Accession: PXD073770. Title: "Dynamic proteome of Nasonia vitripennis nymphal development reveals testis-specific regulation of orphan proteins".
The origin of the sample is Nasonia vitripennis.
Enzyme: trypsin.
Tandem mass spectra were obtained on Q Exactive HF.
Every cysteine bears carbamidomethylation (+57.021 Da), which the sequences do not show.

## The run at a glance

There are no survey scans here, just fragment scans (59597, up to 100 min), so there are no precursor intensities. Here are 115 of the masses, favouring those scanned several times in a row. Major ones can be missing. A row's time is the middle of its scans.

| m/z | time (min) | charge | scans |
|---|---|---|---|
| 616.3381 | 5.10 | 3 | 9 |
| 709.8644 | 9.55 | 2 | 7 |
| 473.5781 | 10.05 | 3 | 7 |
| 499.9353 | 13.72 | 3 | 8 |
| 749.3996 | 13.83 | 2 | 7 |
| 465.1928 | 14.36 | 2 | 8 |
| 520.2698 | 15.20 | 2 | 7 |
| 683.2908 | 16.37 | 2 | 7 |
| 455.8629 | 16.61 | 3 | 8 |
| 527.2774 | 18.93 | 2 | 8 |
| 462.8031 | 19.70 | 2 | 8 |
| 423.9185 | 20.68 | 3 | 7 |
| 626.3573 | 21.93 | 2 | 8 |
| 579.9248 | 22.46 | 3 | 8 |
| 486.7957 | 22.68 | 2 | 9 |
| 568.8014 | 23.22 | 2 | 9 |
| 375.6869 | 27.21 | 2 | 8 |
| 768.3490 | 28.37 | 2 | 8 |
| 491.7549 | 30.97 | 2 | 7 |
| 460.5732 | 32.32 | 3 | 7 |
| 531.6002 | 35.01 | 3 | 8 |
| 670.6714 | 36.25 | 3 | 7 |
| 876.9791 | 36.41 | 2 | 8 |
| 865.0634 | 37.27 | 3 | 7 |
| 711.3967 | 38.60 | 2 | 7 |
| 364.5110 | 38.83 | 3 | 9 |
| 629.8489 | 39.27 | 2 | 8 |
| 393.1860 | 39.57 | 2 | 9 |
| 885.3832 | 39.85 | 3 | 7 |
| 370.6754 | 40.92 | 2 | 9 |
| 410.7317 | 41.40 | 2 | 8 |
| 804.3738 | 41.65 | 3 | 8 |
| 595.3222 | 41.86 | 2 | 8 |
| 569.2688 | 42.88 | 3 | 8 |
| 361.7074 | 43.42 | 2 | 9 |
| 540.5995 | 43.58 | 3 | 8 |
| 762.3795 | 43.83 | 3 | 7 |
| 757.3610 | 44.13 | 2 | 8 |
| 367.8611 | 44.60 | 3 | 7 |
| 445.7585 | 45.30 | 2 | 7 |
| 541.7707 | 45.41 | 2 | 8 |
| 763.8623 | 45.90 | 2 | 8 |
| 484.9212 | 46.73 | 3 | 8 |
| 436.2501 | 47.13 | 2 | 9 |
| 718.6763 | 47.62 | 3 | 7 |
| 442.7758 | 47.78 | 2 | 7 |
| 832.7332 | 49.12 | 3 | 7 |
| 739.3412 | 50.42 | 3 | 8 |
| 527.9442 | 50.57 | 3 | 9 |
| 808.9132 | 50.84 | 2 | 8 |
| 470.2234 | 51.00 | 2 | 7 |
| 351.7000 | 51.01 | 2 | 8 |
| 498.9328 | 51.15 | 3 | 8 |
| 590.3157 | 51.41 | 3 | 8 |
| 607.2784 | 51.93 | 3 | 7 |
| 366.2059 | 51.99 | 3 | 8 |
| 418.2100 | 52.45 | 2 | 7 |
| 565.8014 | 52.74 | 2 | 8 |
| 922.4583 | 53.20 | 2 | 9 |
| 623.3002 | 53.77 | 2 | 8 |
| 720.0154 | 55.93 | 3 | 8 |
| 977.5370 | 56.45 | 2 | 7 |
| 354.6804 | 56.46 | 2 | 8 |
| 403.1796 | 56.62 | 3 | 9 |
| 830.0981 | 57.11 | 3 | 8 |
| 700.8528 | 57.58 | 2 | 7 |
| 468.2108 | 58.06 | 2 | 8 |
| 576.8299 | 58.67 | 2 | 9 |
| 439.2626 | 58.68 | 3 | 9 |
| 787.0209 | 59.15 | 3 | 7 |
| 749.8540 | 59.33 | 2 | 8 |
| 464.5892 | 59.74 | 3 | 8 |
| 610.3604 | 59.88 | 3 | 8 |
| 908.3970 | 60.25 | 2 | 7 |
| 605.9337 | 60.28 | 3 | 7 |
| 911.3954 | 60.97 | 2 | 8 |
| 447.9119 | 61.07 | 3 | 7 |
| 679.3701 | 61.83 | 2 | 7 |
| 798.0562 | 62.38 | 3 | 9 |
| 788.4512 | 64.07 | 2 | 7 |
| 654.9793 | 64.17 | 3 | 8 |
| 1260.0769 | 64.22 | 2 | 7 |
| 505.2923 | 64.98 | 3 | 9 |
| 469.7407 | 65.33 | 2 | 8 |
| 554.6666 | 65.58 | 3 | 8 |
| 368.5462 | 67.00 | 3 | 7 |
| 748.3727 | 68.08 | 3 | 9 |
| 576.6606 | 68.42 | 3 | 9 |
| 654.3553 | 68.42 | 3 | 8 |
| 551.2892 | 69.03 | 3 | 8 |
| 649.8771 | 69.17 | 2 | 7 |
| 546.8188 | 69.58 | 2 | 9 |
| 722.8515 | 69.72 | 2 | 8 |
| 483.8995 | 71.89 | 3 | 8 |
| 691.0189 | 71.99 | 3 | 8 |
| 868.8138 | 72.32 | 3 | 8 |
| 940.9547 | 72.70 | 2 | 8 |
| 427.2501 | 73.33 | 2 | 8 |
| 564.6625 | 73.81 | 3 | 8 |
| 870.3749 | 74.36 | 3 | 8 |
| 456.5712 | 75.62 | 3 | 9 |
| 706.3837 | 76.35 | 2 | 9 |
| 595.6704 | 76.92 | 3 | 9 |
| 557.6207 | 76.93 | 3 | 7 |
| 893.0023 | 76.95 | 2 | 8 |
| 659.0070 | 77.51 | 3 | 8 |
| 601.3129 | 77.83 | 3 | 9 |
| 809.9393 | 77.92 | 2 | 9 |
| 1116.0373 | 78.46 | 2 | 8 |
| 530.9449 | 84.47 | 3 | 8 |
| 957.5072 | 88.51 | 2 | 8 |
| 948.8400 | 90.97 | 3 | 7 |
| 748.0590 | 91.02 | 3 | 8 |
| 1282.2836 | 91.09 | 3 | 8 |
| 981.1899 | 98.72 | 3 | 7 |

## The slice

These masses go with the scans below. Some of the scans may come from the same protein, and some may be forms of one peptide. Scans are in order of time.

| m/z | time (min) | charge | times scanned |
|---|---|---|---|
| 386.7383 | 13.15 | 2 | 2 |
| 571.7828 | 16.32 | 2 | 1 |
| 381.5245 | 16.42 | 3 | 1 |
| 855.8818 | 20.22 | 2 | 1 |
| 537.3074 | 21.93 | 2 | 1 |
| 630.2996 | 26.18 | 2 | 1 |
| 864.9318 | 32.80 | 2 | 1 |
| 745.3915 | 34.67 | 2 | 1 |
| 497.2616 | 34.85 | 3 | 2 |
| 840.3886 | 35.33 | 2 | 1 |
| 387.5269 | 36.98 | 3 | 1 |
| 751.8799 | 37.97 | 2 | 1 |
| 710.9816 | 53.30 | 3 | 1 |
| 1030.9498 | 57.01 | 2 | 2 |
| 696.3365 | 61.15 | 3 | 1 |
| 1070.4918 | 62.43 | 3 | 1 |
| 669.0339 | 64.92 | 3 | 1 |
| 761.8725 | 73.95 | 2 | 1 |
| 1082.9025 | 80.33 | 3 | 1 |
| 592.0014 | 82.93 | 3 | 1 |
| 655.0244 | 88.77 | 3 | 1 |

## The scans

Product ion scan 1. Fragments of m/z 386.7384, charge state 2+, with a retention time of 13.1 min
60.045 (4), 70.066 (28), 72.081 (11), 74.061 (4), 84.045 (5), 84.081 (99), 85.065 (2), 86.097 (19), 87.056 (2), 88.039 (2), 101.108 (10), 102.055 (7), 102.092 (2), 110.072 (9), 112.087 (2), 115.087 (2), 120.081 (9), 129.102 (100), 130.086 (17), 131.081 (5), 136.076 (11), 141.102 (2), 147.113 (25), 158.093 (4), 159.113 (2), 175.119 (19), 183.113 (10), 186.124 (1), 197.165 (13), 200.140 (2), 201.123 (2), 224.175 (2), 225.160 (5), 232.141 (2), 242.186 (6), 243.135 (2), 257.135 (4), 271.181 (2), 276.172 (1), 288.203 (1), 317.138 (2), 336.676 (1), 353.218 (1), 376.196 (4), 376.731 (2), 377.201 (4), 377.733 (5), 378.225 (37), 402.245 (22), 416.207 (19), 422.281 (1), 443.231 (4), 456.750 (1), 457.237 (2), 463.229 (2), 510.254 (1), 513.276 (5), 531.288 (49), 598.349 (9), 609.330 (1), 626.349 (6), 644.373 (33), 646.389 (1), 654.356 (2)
Labelled peaks: 175.119 y1; 288.203 y2; 402.245 y4; 531.288 y5; 644.373 y6; 242.186 b2; 158.093 y1-17; 513.276 y5-18; 224.175 b2-18; 225.160 b2-17; 353.218 b3-18; 101.108 a1; 377.733 precursor-18^2+; 378.225 precursor-17^2+; 84.045 immonium E-18; 84.081 immonium K-17; 86.097 immonium L/I; 102.055 immonium E; 112.087 immonium R-17
Rank 1: KLEGGLR, secure

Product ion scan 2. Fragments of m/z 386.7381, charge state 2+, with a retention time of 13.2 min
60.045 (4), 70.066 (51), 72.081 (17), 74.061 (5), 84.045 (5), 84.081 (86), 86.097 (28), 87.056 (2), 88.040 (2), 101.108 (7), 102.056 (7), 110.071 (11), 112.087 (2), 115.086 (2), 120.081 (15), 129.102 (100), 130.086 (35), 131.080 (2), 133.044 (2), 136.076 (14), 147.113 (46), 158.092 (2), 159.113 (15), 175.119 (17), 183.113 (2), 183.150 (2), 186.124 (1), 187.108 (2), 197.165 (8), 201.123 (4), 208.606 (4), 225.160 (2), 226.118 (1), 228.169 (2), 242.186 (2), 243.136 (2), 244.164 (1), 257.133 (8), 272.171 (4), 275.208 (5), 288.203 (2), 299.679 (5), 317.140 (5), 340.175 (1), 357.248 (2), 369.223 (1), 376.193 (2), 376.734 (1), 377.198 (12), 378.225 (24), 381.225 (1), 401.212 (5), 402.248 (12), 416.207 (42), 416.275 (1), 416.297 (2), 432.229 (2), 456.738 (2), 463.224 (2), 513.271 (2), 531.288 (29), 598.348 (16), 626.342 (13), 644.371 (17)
Same precursor as scan 1 and at about the same time. Recurring here: that scan's b2, y1, y2, y4, y5 and y6.
Labelled peaks: 175.119 y1; 288.203 y2; 402.248 y4; 531.288 y5; 644.371 y6; 242.186 b2; 243.136 b5^2+; 598.348 b6; 299.679 b6^2+; 158.092 y1-17; 513.271 y5-18; 225.160 b2-17; 101.108 a1; 378.225 precursor-17^2+; 84.045 immonium E-18; 84.081 immonium K-17; 86.097 immonium L/I; 102.056 immonium E; 112.087 immonium R-17
Rank 1: KLEGGLR, probable

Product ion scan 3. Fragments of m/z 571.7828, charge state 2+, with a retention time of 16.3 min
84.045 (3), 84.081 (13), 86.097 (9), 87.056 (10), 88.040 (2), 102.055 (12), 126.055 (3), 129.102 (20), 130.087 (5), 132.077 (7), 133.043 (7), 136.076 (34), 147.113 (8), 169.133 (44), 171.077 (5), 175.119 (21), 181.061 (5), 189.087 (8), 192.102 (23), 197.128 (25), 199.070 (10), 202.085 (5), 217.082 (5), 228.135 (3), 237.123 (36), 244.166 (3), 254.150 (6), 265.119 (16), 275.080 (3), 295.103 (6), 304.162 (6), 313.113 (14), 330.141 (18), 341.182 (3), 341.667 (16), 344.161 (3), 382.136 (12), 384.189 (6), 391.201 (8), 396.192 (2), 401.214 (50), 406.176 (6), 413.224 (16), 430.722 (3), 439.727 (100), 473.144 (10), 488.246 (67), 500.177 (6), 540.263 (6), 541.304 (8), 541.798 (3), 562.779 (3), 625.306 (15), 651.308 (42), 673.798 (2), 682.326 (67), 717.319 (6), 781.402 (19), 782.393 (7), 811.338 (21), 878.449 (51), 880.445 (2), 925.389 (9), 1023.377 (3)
Labelled peaks: 175.119 y1; 413.224 y3; 625.306 y5; 682.326 y6; 341.667 y6^2+; 781.402 y7; 391.201 y7^2+; 878.449 y8; 439.727 y8^2+; 265.119 b2; 430.722 y8-18^2+; 344.161 b3-18; 237.123 a2; 562.779 precursor-18^2+; 169.133 internal PV-28; 197.128 internal PV; 254.150 internal PVG; 88.040 immonium D; 136.076 immonium Y
Rank 1: YTPVGPDHTR, secure
Looks chimeric with: ESNCYSPER [z=2] - 217.082 b2; 304.162 y2; 401.214 y3; 488.246 y4; 651.308 y5; 811.338 y6; 925.389 y7

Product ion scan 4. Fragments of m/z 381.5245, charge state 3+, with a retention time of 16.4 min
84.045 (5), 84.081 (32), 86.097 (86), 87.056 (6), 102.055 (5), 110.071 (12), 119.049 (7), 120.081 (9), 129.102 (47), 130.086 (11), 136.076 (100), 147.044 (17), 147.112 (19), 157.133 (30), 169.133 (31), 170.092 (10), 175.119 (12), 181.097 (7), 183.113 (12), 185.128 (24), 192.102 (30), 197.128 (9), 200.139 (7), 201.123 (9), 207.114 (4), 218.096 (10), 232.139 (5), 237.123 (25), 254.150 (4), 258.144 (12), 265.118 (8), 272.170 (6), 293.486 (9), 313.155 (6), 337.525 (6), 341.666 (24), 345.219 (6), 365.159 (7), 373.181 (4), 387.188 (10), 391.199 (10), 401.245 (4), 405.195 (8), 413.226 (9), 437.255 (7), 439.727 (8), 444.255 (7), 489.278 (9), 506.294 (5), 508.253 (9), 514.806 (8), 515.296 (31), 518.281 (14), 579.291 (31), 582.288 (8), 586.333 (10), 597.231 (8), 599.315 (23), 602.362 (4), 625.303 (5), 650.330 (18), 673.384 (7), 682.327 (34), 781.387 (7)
Same neutral mass as scan 3, at another charge and at about the same time. The peaks in common include scan 3's y1, y3, y5, y6, y6^2+, y7, y7^2+ and y8^2+.
Labelled peaks: 175.119 y1; 413.226 y3; 207.114 y3^2+; 625.303 y5; 313.155 y5^2+; 682.327 y6; 341.666 y6^2+; 781.387 y7; 391.199 y7^2+; 439.727 y8^2+; 293.486 y8^3+; 265.118 b2; 237.123 a2; 254.150 internal PVG; 110.071 immonium H; 136.076 immonium Y
Rank 1: YTPVGPDHTR, secure

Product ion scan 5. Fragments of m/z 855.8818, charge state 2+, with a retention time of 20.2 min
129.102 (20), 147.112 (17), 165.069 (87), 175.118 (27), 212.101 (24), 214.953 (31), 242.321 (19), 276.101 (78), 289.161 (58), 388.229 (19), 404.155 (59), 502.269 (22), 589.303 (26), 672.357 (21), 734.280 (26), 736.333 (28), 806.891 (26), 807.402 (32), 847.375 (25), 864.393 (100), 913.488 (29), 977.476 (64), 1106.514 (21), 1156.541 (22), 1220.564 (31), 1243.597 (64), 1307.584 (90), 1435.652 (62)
Labelled peaks: 175.118 y1; 289.161 y2; 388.229 y3; 502.269 y4; 589.303 y5; 736.333 y6; 864.393 y7; 977.476 y8; 1106.514 y9; 1220.564 y10; 1307.584 y11; 1435.652 y12; 276.101 b2; 404.155 b3; 734.280 b6; 1243.597 y11-64; 212.101 b2-64
Rank 1: M[Oxidation]QQSNELQM[Oxidation]SNVNR, secure

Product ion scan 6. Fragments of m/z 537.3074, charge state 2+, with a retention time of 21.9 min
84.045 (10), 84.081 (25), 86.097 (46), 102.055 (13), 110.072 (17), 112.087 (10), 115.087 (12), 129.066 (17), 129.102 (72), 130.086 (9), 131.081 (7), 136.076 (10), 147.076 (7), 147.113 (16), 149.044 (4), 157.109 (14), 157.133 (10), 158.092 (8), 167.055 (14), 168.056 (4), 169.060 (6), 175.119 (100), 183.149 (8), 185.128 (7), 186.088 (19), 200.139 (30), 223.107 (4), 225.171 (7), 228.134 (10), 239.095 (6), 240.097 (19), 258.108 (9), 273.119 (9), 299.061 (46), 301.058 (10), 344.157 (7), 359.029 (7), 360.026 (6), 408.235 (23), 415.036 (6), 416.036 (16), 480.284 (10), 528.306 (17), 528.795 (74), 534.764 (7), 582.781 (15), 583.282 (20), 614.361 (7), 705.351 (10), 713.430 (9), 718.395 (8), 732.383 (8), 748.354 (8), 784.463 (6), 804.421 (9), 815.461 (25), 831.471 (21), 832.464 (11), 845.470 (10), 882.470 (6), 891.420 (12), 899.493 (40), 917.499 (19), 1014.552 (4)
Labelled peaks: 175.119 y1; 804.421 y8; 917.499 y9; 614.361 b6; 713.430 b7; 784.463 b8; 899.493 b9; 157.109 y1-18; 158.092 y1-17; 273.119 y2-17; 344.157 y3-17; 882.470 b9-17; 528.306 precursor-18^2+; 528.795 precursor-17^2+; 86.097 immonium L/I; 112.087 immonium R-17
Rank 1: RISAVSVADR, secure

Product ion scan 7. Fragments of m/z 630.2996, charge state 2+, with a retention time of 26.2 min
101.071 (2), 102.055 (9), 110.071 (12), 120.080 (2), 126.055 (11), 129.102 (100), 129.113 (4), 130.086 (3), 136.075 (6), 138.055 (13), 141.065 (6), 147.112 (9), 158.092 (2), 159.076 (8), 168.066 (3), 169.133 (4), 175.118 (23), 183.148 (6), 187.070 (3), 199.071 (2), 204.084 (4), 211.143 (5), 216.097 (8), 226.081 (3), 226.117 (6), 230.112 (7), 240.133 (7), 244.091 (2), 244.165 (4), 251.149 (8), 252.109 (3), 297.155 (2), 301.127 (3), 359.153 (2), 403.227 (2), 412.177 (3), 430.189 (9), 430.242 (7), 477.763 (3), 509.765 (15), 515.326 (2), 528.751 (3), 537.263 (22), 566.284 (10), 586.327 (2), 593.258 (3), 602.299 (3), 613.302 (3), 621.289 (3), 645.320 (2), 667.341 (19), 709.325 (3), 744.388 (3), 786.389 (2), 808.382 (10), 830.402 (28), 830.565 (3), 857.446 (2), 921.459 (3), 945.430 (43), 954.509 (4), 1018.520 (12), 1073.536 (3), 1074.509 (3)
Labelled peaks: 175.118 y1; 403.227 y3; 566.284 y4; 667.341 y5; 830.402 y6; 945.430 y7; 1073.536 y8; 537.263 y8^2+; 187.070 b2; 430.189 b4; 593.258 b5; 158.092 y1-17; 528.751 y8-17^2+; 297.155 b3-18; 412.177 b4-18; 159.076 a2; 621.289 precursor-18^2+; 102.055 immonium E; 129.113 immonium R; 136.075 immonium Y
Rank 1: GEKDYTYIDR, secure

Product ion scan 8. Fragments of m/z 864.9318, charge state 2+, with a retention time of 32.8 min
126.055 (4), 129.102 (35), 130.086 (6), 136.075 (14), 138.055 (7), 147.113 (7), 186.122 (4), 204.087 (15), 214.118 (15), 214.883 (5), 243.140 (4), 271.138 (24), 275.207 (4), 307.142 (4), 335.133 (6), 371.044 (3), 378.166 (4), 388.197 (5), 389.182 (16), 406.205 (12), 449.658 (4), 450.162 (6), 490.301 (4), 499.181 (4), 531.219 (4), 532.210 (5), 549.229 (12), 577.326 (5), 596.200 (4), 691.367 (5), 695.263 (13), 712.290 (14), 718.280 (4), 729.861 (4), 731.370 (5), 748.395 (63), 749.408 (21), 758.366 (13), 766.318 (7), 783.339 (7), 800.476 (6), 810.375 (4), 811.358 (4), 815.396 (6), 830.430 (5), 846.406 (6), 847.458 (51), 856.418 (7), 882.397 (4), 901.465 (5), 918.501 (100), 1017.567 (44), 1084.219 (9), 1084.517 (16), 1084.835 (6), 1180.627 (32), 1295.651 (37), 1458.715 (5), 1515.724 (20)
Labelled peaks: 147.113 y1; 275.207 y2; 490.301 y4; 577.326 y5; 691.367 y6; 748.395 y7; 847.458 y8; 918.501 y9; 1017.567 y10; 1180.627 y11; 1295.651 y12; 1458.715 y13; 729.861 y13^2+; 1515.724 y14; 758.366 y14^2+; 815.396 y15^2+; 214.118 b2; 271.138 b3; 549.229 b5; 712.290 b6; 811.358 b7; 882.397 b8; 129.102 y1-18; 130.086 y1-17; 731.370 y7-17; 830.430 y8-17; 901.465 y9-17; 531.219 b5-18; 532.210 b5-17; 695.263 b6-17; 186.122 a2; 856.418 precursor-17^2+; 335.133 internal NGY; 378.166 internal DYV; 450.162 internal NGYD; 499.181 internal GYDY; 136.075 immonium Y
Rank 1: VNGYDYVAVGNSTNKK, secure

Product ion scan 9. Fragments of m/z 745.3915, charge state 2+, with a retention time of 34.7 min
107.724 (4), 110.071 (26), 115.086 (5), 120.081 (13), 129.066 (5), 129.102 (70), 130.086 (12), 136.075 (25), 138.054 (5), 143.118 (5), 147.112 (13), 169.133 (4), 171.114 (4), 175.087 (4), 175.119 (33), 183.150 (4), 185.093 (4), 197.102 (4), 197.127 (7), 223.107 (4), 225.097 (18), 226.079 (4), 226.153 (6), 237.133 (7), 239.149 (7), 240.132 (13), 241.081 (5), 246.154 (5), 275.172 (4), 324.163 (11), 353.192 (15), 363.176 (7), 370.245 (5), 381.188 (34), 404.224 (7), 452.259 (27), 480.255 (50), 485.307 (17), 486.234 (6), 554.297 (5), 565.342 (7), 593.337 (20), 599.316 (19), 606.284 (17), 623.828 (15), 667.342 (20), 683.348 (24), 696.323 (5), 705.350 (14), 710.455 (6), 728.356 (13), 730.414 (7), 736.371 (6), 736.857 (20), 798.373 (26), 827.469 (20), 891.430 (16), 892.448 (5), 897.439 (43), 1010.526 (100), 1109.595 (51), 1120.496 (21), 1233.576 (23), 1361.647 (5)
Labelled peaks: 175.119 y1; 554.297 y4; 683.348 y5; 798.373 y6; 897.439 y7; 1010.526 y8; 1109.595 y9; 623.828 y10^2+; 667.342 y11^2+; 381.188 b4; 480.255 b5; 593.337 b6; 404.224 b8^2+; 363.176 b4-18; 129.102 a2; 353.192 a4; 452.259 a5; 565.342 a6; 197.102 internal SH-28; 225.097 internal SH; 237.133 internal HV; 110.071 immonium H
Rank 1: GVSHVIVDEIHER, secure

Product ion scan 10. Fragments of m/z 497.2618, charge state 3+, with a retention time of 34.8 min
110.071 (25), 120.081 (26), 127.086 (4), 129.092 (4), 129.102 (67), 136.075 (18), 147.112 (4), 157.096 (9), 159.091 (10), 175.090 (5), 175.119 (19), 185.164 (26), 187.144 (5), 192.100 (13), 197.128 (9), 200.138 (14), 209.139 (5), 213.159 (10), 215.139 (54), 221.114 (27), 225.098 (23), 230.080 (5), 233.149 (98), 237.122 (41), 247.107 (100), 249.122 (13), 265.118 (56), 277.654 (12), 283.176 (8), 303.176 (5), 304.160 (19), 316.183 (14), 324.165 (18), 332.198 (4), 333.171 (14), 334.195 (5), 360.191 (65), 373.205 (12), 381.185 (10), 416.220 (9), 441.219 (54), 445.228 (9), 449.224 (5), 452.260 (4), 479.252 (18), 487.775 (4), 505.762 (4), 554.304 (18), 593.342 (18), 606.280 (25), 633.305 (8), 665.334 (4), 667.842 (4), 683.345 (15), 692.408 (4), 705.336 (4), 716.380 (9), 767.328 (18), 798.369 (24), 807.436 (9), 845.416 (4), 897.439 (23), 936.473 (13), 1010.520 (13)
Same neutral mass as scan 9, in a different charge state and at about the same time. Recurring here: scan 9's b4, b6, y1, y4, y5, y6, y7 and y8.
Labelled peaks: 175.119 y1; 304.160 y2; 441.219 y3; 221.114 y3^2+; 554.304 y4; 277.654 y4^2+; 683.345 y5; 798.369 y6; 897.439 y7; 449.224 y7^2+; 1010.520 y8; 505.762 y8^2+; 416.220 y10^3+; 157.096 b2; 381.185 b4; 593.342 b6; 692.408 b7; 807.436 b8; 936.473 b9; 665.334 y5-18; 333.171 y5-18^2+; 129.102 a2; 324.165 internal VSH; 110.071 immonium H
Rank 1: GVSHVIVDEIHER, secure

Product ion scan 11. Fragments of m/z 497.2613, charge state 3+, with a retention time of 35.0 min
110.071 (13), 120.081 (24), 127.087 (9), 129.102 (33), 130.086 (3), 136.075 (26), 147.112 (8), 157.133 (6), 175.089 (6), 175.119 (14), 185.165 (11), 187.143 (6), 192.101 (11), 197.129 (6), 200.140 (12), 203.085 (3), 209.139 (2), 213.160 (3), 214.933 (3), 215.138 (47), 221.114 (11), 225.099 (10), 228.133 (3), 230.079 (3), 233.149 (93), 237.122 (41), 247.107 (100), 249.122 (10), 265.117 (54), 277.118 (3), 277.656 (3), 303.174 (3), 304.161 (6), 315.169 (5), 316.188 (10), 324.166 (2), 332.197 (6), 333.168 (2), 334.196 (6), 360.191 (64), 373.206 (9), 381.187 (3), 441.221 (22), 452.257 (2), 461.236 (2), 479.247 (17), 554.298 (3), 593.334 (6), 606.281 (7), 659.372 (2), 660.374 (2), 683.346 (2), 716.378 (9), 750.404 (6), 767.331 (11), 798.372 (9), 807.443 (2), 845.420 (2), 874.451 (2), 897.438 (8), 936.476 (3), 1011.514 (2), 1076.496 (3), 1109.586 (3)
Same precursor as scan 10 and at about the same time. Shared peaks include scan 10's y2, y3, y3^2+, y4, y4^2+, y5, y6 and y7.
Labelled peaks: 175.119 y1; 304.161 y2; 441.221 y3; 221.114 y3^2+; 554.298 y4; 277.656 y4^2+; 683.346 y5; 798.372 y6; 897.438 y7; 1109.586 y9; 381.187 b4; 593.334 b6; 936.476 b9; 333.168 y5-18^2+; 129.102 a2; 110.071 immonium H
Rank 1: GVSHVIVDEIHER, secure

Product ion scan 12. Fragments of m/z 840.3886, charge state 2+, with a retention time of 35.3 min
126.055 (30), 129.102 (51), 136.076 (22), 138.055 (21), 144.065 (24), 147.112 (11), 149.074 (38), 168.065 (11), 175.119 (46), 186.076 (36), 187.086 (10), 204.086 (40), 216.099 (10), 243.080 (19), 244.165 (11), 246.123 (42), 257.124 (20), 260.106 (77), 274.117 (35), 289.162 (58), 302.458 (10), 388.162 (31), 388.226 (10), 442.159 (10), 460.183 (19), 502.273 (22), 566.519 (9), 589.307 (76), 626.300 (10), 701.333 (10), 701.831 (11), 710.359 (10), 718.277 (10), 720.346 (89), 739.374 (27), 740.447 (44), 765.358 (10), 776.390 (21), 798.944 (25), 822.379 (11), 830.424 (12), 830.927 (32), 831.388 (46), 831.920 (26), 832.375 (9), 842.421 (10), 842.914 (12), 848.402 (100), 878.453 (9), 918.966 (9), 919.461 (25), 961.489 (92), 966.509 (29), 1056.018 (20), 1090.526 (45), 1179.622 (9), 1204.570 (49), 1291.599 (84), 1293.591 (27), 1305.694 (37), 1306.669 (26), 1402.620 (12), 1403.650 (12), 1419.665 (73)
Labelled peaks: 175.119 y1; 289.162 y2; 388.226 y3; 502.273 y4; 589.307 y5; 720.346 y6; 848.402 y7; 961.489 y8; 1090.526 y9; 1204.570 y10; 1291.599 y11; 1419.665 y12; 260.106 b2; 388.162 b3; 718.277 b6; 1402.620 y12-17; 701.333 y12-18^2+; 701.831 y12-17^2+; 765.358 y13-18^2+; 243.080 b2-17; 216.099 internal QS; 257.124 internal QQ
Rank 1: MQQSNELQMSNVNR at M+1, secure

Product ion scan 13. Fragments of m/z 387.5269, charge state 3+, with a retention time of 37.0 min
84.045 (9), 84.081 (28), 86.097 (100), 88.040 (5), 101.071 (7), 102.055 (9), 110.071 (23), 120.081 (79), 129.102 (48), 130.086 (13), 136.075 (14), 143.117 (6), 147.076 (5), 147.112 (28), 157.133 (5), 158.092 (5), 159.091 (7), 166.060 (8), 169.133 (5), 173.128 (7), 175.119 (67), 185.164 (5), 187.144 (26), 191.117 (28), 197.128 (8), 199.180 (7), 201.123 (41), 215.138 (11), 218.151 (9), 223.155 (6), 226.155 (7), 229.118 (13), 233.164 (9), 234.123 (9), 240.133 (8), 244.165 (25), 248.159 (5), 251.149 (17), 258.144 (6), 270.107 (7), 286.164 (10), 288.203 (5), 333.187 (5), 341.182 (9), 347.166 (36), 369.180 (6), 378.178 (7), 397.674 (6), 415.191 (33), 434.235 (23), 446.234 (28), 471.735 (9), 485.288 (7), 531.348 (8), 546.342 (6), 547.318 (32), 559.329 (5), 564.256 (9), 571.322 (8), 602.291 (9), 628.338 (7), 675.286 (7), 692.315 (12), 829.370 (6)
Labelled peaks: 147.112 y1; 218.151 y2; 378.178 y3; 564.256 y4; 692.315 y5; 829.370 y6; 415.191 y6^2+; 471.735 y7^2+; 129.102 y1-18; 130.086 y1-17; 201.123 y2-17; 675.286 y5-17; 191.117 a2; 223.155 internal LH-28; 251.149 internal LH; 84.045 immonium Q-17; 84.081 immonium K-17; 86.097 immonium L/I; 101.071 immonium Q; 110.071 immonium H; 120.081 immonium F; 159.091 immonium W
Rank 1: AFLHQWCAK, secure

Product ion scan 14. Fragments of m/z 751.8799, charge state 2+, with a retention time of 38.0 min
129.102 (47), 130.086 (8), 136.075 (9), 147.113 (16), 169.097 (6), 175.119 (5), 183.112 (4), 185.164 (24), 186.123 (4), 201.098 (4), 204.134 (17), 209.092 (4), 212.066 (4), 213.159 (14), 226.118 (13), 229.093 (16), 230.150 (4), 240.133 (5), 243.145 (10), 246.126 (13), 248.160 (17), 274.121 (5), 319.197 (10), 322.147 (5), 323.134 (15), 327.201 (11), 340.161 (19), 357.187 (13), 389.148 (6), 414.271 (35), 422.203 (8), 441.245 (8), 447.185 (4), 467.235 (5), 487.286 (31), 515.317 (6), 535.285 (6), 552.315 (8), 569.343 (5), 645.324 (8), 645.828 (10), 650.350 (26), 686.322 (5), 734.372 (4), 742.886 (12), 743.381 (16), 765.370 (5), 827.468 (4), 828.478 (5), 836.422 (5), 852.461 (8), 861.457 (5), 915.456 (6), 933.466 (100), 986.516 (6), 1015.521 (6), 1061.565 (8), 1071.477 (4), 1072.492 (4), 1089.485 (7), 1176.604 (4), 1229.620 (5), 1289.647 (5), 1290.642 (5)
Labelled peaks: 147.113 y1; 204.134 y2; 414.271 y4; 515.317 y5; 986.516 y9; 274.121 b2; 389.148 b3; 1089.485 b9; 129.102 y1-18; 130.086 y1-17; 186.123 y2-18; 1071.477 b9-18; 246.126 a2
Rank 1: CLDKNDELTPLGK, secure

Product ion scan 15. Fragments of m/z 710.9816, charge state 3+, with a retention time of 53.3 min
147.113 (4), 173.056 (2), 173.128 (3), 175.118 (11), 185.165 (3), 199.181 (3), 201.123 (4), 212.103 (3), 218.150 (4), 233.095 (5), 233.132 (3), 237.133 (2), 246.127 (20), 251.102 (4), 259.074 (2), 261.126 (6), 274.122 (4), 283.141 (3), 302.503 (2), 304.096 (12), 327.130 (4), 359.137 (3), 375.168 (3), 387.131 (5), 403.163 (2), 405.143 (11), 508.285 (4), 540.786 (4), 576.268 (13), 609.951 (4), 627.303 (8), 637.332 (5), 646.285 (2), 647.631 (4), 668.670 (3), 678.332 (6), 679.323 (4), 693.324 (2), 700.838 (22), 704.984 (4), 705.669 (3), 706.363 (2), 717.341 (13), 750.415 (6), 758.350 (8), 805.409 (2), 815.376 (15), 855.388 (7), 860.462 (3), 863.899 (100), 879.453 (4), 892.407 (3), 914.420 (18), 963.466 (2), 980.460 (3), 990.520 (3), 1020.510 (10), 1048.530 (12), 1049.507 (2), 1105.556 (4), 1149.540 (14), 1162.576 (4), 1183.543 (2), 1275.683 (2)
Labelled peaks: 175.118 y1; 627.303 y10^2+; 700.838 y11^2+; 758.350 y12^2+; 815.376 y13^2+; 863.899 y14^2+; 914.420 y15^2+; 609.951 y15^3+; 173.056 b2; 304.096 b3; 405.143 b4; 980.460 y7-17; 855.388 y14-17^2+; 387.131 b4-18; 212.103 internal PN; 233.095 internal MT; 327.130 internal PND; 375.168 internal PYN
Rank 1: DGMTPNDFGQAYRPYNER, secure

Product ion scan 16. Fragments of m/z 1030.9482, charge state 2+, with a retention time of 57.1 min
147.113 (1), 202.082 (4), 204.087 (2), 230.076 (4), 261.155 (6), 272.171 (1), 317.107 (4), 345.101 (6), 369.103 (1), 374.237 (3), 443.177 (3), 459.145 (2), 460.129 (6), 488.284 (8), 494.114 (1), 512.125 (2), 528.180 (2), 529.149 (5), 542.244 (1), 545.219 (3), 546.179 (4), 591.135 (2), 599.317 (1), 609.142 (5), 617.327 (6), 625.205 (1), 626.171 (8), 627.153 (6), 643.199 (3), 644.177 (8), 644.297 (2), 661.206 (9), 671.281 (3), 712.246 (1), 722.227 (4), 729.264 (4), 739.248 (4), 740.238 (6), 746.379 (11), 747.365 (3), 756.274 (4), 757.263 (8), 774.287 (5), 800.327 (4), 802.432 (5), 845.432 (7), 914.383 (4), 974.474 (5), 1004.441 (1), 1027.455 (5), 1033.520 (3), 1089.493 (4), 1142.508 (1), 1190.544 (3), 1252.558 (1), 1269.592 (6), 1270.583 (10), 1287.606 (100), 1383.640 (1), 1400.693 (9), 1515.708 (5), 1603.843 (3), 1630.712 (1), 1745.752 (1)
Labelled peaks: 147.113 y1; 261.155 y2; 374.237 y3; 488.284 y4; 617.327 y5; 746.379 y6; 845.432 y7; 974.474 y8; 1089.493 y9; 1190.544 y10; 1287.606 y11; 644.297 y11^2+; 1400.693 y12; 1515.708 y13; 202.082 b2; 317.107 b3; 546.179 b5; 661.206 b6; 774.287 b7; 599.317 y5-18; 1269.592 y11-18; 1270.583 y11-17; 1383.640 y12-17; 529.149 b5-17; 643.199 b6-18; 644.177 b6-17; 756.274 b7-18; 757.263 b7-17; 230.076 internal ND; 345.101 internal DND; 443.177 internal PTDE; 459.145 internal NDND; 460.129 internal DNDD; 542.244 internal PTDEV; 671.281 internal PTDEVE
Rank 1: SNDNDDLPTDEVEENLNK, secure

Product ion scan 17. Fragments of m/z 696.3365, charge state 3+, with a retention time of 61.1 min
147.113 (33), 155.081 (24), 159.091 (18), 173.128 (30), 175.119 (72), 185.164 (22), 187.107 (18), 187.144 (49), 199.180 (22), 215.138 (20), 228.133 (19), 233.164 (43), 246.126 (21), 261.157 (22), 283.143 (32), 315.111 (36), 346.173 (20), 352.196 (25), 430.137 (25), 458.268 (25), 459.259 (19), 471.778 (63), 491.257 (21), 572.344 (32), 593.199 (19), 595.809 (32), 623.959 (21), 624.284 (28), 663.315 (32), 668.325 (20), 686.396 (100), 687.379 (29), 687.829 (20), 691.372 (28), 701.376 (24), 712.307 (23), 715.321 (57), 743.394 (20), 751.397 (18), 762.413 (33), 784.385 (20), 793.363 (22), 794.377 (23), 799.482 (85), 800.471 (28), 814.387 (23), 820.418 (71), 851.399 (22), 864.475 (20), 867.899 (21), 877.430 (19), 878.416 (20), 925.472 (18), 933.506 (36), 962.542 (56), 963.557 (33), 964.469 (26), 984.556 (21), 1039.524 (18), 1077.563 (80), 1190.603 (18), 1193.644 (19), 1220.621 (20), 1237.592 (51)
Labelled peaks: 147.113 y1; 491.257 y4; 691.372 y6; 762.413 y7; 925.472 y8; 1039.524 y9; 261.157 b2; 814.387 b7; 233.164 a2; 159.091 immonium W
Rank 1: LFTSHNNMTNYATVWASK at M+2, probable

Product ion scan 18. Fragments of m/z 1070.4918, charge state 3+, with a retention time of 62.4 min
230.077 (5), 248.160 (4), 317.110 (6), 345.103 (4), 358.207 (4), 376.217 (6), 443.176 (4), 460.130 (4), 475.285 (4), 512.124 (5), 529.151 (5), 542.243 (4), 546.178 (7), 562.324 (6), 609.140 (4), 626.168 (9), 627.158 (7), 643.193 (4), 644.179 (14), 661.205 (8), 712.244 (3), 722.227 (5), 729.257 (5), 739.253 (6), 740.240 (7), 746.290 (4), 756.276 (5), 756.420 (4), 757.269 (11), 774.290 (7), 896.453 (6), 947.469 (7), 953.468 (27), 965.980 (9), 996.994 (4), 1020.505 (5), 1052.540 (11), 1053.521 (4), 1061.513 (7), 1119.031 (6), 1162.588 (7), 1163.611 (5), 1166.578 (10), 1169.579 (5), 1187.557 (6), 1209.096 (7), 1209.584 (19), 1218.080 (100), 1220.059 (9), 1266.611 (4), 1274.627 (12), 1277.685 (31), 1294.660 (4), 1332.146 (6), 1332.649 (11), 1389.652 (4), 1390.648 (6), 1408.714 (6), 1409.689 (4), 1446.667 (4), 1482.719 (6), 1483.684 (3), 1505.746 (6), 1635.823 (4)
Labelled peaks: 248.160 y2; 376.217 y3; 475.285 y4; 562.324 y5; 896.453 y8; 953.468 y9; 1052.540 y10; 1166.578 y11; 1294.660 y12; 1408.714 y13; 1635.823 y15; 947.469 y17^2+; 996.994 y18^2+; 1061.513 y19^2+; 1119.031 y20^2+; 1169.579 y21^2+; 1218.080 y22^2+; 1274.627 y23^2+; 1332.146 y24^2+; 1389.652 y25^2+; 1446.667 y26^2+; 317.110 b3; 546.178 b5; 661.205 b6; 774.290 b7; 358.207 y3-18; 1209.096 y22-18^2+; 1209.584 y22-17^2+; 529.151 b5-17; 643.193 b6-18; 644.179 b6-17; 756.276 b7-18; 757.269 b7-17; 746.290 a7; 230.077 internal ND; 345.103 internal DND; 443.176 internal PTDE; 460.130 internal DNDD; 542.243 internal PTDEV; 1332.649 y24^2+ isotope
Rank 1: SNDNDDLPTDEVEENLNKNVGGNYSVQTK at M+1, secure

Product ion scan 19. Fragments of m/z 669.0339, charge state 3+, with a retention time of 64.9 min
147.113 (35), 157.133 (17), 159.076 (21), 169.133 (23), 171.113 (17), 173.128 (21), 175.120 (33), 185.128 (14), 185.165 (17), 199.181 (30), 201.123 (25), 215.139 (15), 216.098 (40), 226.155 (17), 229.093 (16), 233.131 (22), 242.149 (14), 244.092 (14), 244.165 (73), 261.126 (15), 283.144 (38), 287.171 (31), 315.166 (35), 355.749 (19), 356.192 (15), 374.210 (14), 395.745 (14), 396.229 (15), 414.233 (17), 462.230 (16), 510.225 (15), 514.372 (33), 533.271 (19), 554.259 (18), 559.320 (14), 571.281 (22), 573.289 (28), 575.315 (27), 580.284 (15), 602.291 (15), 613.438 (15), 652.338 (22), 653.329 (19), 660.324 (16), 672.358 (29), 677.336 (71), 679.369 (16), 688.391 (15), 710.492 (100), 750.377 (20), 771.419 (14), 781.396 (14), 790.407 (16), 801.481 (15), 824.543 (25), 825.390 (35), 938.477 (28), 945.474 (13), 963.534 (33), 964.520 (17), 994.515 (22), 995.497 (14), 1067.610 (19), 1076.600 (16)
Labelled peaks: 175.120 y1; 514.372 y4; 613.438 y5; 710.492 y6; 355.749 y6^2+; 824.543 y7; 1067.610 y9; 825.390 b7; 938.477 b8
Rank 1: KHEIMDAINENPVIIIR, probable

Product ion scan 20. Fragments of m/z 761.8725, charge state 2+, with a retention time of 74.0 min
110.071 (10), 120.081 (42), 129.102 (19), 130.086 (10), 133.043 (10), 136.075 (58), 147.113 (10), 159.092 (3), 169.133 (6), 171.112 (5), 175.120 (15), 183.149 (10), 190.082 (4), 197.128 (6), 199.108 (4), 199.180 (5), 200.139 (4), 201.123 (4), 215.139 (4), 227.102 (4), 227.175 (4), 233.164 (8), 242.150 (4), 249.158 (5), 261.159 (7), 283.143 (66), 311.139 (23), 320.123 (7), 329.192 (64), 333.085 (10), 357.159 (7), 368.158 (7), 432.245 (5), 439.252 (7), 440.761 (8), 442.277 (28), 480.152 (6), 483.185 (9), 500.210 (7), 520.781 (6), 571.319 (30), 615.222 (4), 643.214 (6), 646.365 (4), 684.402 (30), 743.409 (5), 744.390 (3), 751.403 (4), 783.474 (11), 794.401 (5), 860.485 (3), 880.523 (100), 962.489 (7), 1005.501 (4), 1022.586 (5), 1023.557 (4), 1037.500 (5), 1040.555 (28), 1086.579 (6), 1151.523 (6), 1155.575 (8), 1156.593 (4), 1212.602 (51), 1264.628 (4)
Labelled peaks: 175.120 y1; 329.192 y3; 442.277 y4; 571.319 y5; 684.402 y6; 783.474 y7; 880.523 y8; 440.761 y8^2+; 1040.555 y9; 520.781 y9^2+; 1155.575 y10; 1212.602 y11; 311.139 b2; 368.158 b3; 483.185 b4; 643.214 b5; 283.143 a2; 615.222 a5; 169.133 internal PV-28; 197.128 internal PV; 320.123 internal FGD; 333.085 internal GDC; 357.159 internal CPV; 439.252 internal PVIE; 480.152 internal FGDC; 120.081 immonium F; 133.043 immonium C(cam); 136.075 immonium Y
Rank 1: YFGDCPVIEIPGR, secure

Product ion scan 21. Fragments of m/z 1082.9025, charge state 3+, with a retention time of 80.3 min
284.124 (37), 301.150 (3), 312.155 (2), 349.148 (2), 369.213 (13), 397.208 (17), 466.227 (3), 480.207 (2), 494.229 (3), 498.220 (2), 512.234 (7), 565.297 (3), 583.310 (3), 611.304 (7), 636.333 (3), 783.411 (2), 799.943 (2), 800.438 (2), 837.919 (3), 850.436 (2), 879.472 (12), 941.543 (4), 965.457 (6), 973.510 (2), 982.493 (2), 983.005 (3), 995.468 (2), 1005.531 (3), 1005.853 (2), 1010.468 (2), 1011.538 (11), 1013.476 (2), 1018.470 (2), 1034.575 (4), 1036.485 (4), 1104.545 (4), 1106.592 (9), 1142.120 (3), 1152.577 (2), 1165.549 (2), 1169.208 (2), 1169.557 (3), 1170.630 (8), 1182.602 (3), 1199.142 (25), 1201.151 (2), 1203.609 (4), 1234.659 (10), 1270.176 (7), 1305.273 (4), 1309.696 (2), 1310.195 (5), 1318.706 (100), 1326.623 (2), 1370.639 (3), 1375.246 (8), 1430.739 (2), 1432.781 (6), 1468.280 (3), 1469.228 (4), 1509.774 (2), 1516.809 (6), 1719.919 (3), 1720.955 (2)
Labelled peaks: 799.943 y15^2+; 941.543 y18^2+; 1034.575 y20^2+; 1106.592 y22^2+; 1142.120 y23^2+; 1170.630 y24^2+; 1199.142 y25^2+; 1234.659 y26^2+; 1270.176 y27^2+; 1318.706 y28^2+; 1375.246 y29^2+; 1468.280 y31^2+; 1516.809 y32^2+; 1011.538 y32^3+; 312.155 b3; 498.220 b5; 611.304 b6; 850.436 b9; 1309.696 y28-18^2+; 1310.195 y28-17^2+; 480.207 b5-18; 583.310 a6; 284.124 internal PAD; 397.208 internal PADL; 565.297 internal PADLPA; 800.438 y15^2+ isotope
Rank 1: DVPADLPAAGGAGSGEGLIGGAININTPSRPVFR, probable

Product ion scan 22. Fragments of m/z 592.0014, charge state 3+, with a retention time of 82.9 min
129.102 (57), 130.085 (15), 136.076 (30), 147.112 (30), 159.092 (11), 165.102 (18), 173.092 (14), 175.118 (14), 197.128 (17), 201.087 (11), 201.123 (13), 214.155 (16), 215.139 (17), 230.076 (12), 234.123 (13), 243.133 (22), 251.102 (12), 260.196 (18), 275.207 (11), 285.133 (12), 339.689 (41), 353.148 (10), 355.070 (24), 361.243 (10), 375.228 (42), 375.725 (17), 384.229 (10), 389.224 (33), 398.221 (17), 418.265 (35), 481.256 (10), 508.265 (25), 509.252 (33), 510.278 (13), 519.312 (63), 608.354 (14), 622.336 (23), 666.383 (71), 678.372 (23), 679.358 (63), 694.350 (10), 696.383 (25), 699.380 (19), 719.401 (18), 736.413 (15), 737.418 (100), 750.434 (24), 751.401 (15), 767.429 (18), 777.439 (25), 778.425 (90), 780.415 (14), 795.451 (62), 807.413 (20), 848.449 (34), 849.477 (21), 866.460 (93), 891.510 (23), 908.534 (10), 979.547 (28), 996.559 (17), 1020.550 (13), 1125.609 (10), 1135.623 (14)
Labelled peaks: 147.112 y1; 260.196 y2; 361.243 y3; 418.265 y4; 519.312 y5; 666.383 y6; 737.418 y7; 866.460 y8; 979.547 y9; 1135.623 y11; 696.383 b6; 795.451 b7; 908.534 b8; 129.102 y1-18; 130.085 y1-17; 201.123 y4-17^2+; 719.401 y7-18; 848.449 y8-18; 508.265 b4-18; 509.252 b4-17; 622.336 b5-17; 678.372 b6-18; 679.358 b6-17; 339.689 b6-18^2+; 777.439 b7-18; 778.425 b7-17; 891.510 b8-17; 1020.550 b9-17; 214.155 a2; 173.092 internal EA-28; 197.128 internal TL-18; 201.087 internal EA; 215.139 internal TL; 243.133 internal IE; 285.133 internal FH; 398.221 internal LFH
Rank 1: QLFHLGVIEAFTGTLK, secure
Looks chimeric with: FQDNFEFLQWFKK [z=3] - 275.207 y2; 608.354 y4; 736.413 y5; 996.559 y7; 1125.609 y8

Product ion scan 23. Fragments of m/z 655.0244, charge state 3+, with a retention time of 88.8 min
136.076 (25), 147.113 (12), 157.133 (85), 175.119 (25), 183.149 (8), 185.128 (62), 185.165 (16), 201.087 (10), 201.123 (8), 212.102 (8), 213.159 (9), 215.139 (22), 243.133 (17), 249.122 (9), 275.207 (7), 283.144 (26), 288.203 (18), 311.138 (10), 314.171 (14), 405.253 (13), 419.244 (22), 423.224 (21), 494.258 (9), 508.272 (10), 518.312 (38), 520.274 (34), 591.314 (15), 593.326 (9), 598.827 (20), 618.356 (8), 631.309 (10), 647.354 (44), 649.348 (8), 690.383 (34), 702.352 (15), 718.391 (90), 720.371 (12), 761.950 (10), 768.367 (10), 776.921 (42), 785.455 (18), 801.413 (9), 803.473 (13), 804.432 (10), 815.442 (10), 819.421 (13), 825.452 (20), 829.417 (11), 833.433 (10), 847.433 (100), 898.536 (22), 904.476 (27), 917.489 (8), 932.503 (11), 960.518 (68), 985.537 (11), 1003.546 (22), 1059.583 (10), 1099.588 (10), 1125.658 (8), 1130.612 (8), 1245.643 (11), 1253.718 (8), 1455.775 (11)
Labelled peaks: 175.119 y1; 288.203 y2; 419.244 y3; 518.312 y4; 647.354 y5; 718.391 y6; 847.433 y7; 960.518 y8; 1059.583 y9; 1130.612 y10; 1245.643 y11; 1455.775 y13; 776.921 y14^2+; 825.452 y15^2+; 185.128 b2; 314.171 b3; 508.272 b5; 833.433 b8; 904.476 b9; 1003.546 b10; 829.417 y7-18; 985.537 b10-18; 157.133 a2; 649.348 precursor-17^3+; 185.165 internal VI-28; 201.087 internal EA; 213.159 internal VI; 215.139 internal IE-28; 243.133 internal IE; 405.253 internal PPPI; 423.224 internal PPID; 494.258 internal PPIDA; 520.274 internal PPPID; 591.314 internal PPPIDA; 593.326 internal PPIDAV
Rank 1: AIEPPPIDAVIEAEVMLR, secure

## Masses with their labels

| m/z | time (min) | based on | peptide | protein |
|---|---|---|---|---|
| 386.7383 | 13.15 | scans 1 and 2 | KLEGGLR | RNA helicase (A0A7M7GA21) |
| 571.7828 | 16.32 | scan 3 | YTPVGPDHTR | RNA helicase (A0A7M7GA21) |
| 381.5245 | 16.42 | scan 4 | YTPVGPDHTR | RNA helicase (A0A7M7GA21) |
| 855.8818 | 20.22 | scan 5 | M[Oxidation]QQSNELQM[Oxidation]SNVNR | RNA helicase (A0A7M7GA21) |
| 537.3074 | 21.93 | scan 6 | RISAVSVADR | RNA helicase (A0A7M7GA21) |
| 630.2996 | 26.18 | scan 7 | GEKDYTYIDR | RNA helicase (A0A7M7GA21) |
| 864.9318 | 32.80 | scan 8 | VNGYDYVAVGNSTNKK | RNA helicase (A0A7M7GA21) |
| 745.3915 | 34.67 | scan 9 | GVSHVIVDEIHER | RNA helicase (A0A7M7GA21) |
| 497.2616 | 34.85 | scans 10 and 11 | GVSHVIVDEIHER | RNA helicase (A0A7M7GA21) |
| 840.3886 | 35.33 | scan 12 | MQQSNELQMSNVNR at M+1 | RNA helicase (A0A7M7GA21) |
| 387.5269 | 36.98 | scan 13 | AFLHQWCAK | RNA helicase (A0A7M7GA21) |
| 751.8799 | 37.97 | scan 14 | CLDKNDELTPLGK | RNA helicase (A0A7M7GA21) |
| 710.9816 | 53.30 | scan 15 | DGMTPNDFGQAYRPYNER | RNA helicase (A0A7M7GA21) |
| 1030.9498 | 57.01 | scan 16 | SNDNDDLPTDEVEENLNK | RNA helicase (A0A7M7GA21) |
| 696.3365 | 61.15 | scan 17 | LFTSHNNMTNYATVWASK at M+2 | RNA helicase (A0A7M7GA21) |
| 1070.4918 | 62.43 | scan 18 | SNDNDDLPTDEVEENLNKNVGGNYSVQTK at M+1 | RNA helicase (A0A7M7GA21) |
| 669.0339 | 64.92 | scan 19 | KHEIMDAINENPVIIIR | RNA helicase (A0A7M7GA21) |
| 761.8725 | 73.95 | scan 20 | YFGDCPVIEIPGR | RNA helicase (A0A7M7GA21) |
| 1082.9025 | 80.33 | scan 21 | DVPADLPAAGGAGSGEGLIGGAININTPSRPVFR | RNA helicase (A0A7M7GA21) |
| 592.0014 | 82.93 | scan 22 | QLFHLGVIEAFTGTLK | RNA helicase (A0A7M7GA21) |
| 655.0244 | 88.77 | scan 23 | AIEPPPIDAVIEAEVMLR | RNA helicase (A0A7M7GA21) |

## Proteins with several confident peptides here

- Scans 1, 2, 3, 4, 5, 6, 7, 8, 9, 10, 11, 12, 13, 14, 15, 16, 17, 18, 19, 20, 21, 22 and 23: 18 peptides of RNA helicase (A0A7M7GA21). These scans cover residues 6-14, 40-55, 79-140, 187-196, 236-251, 373-386, 395-411, 448-457, 498-517, 555-567, 598-626, 743-760, 825-842 and 846-858 of its 1259 residues.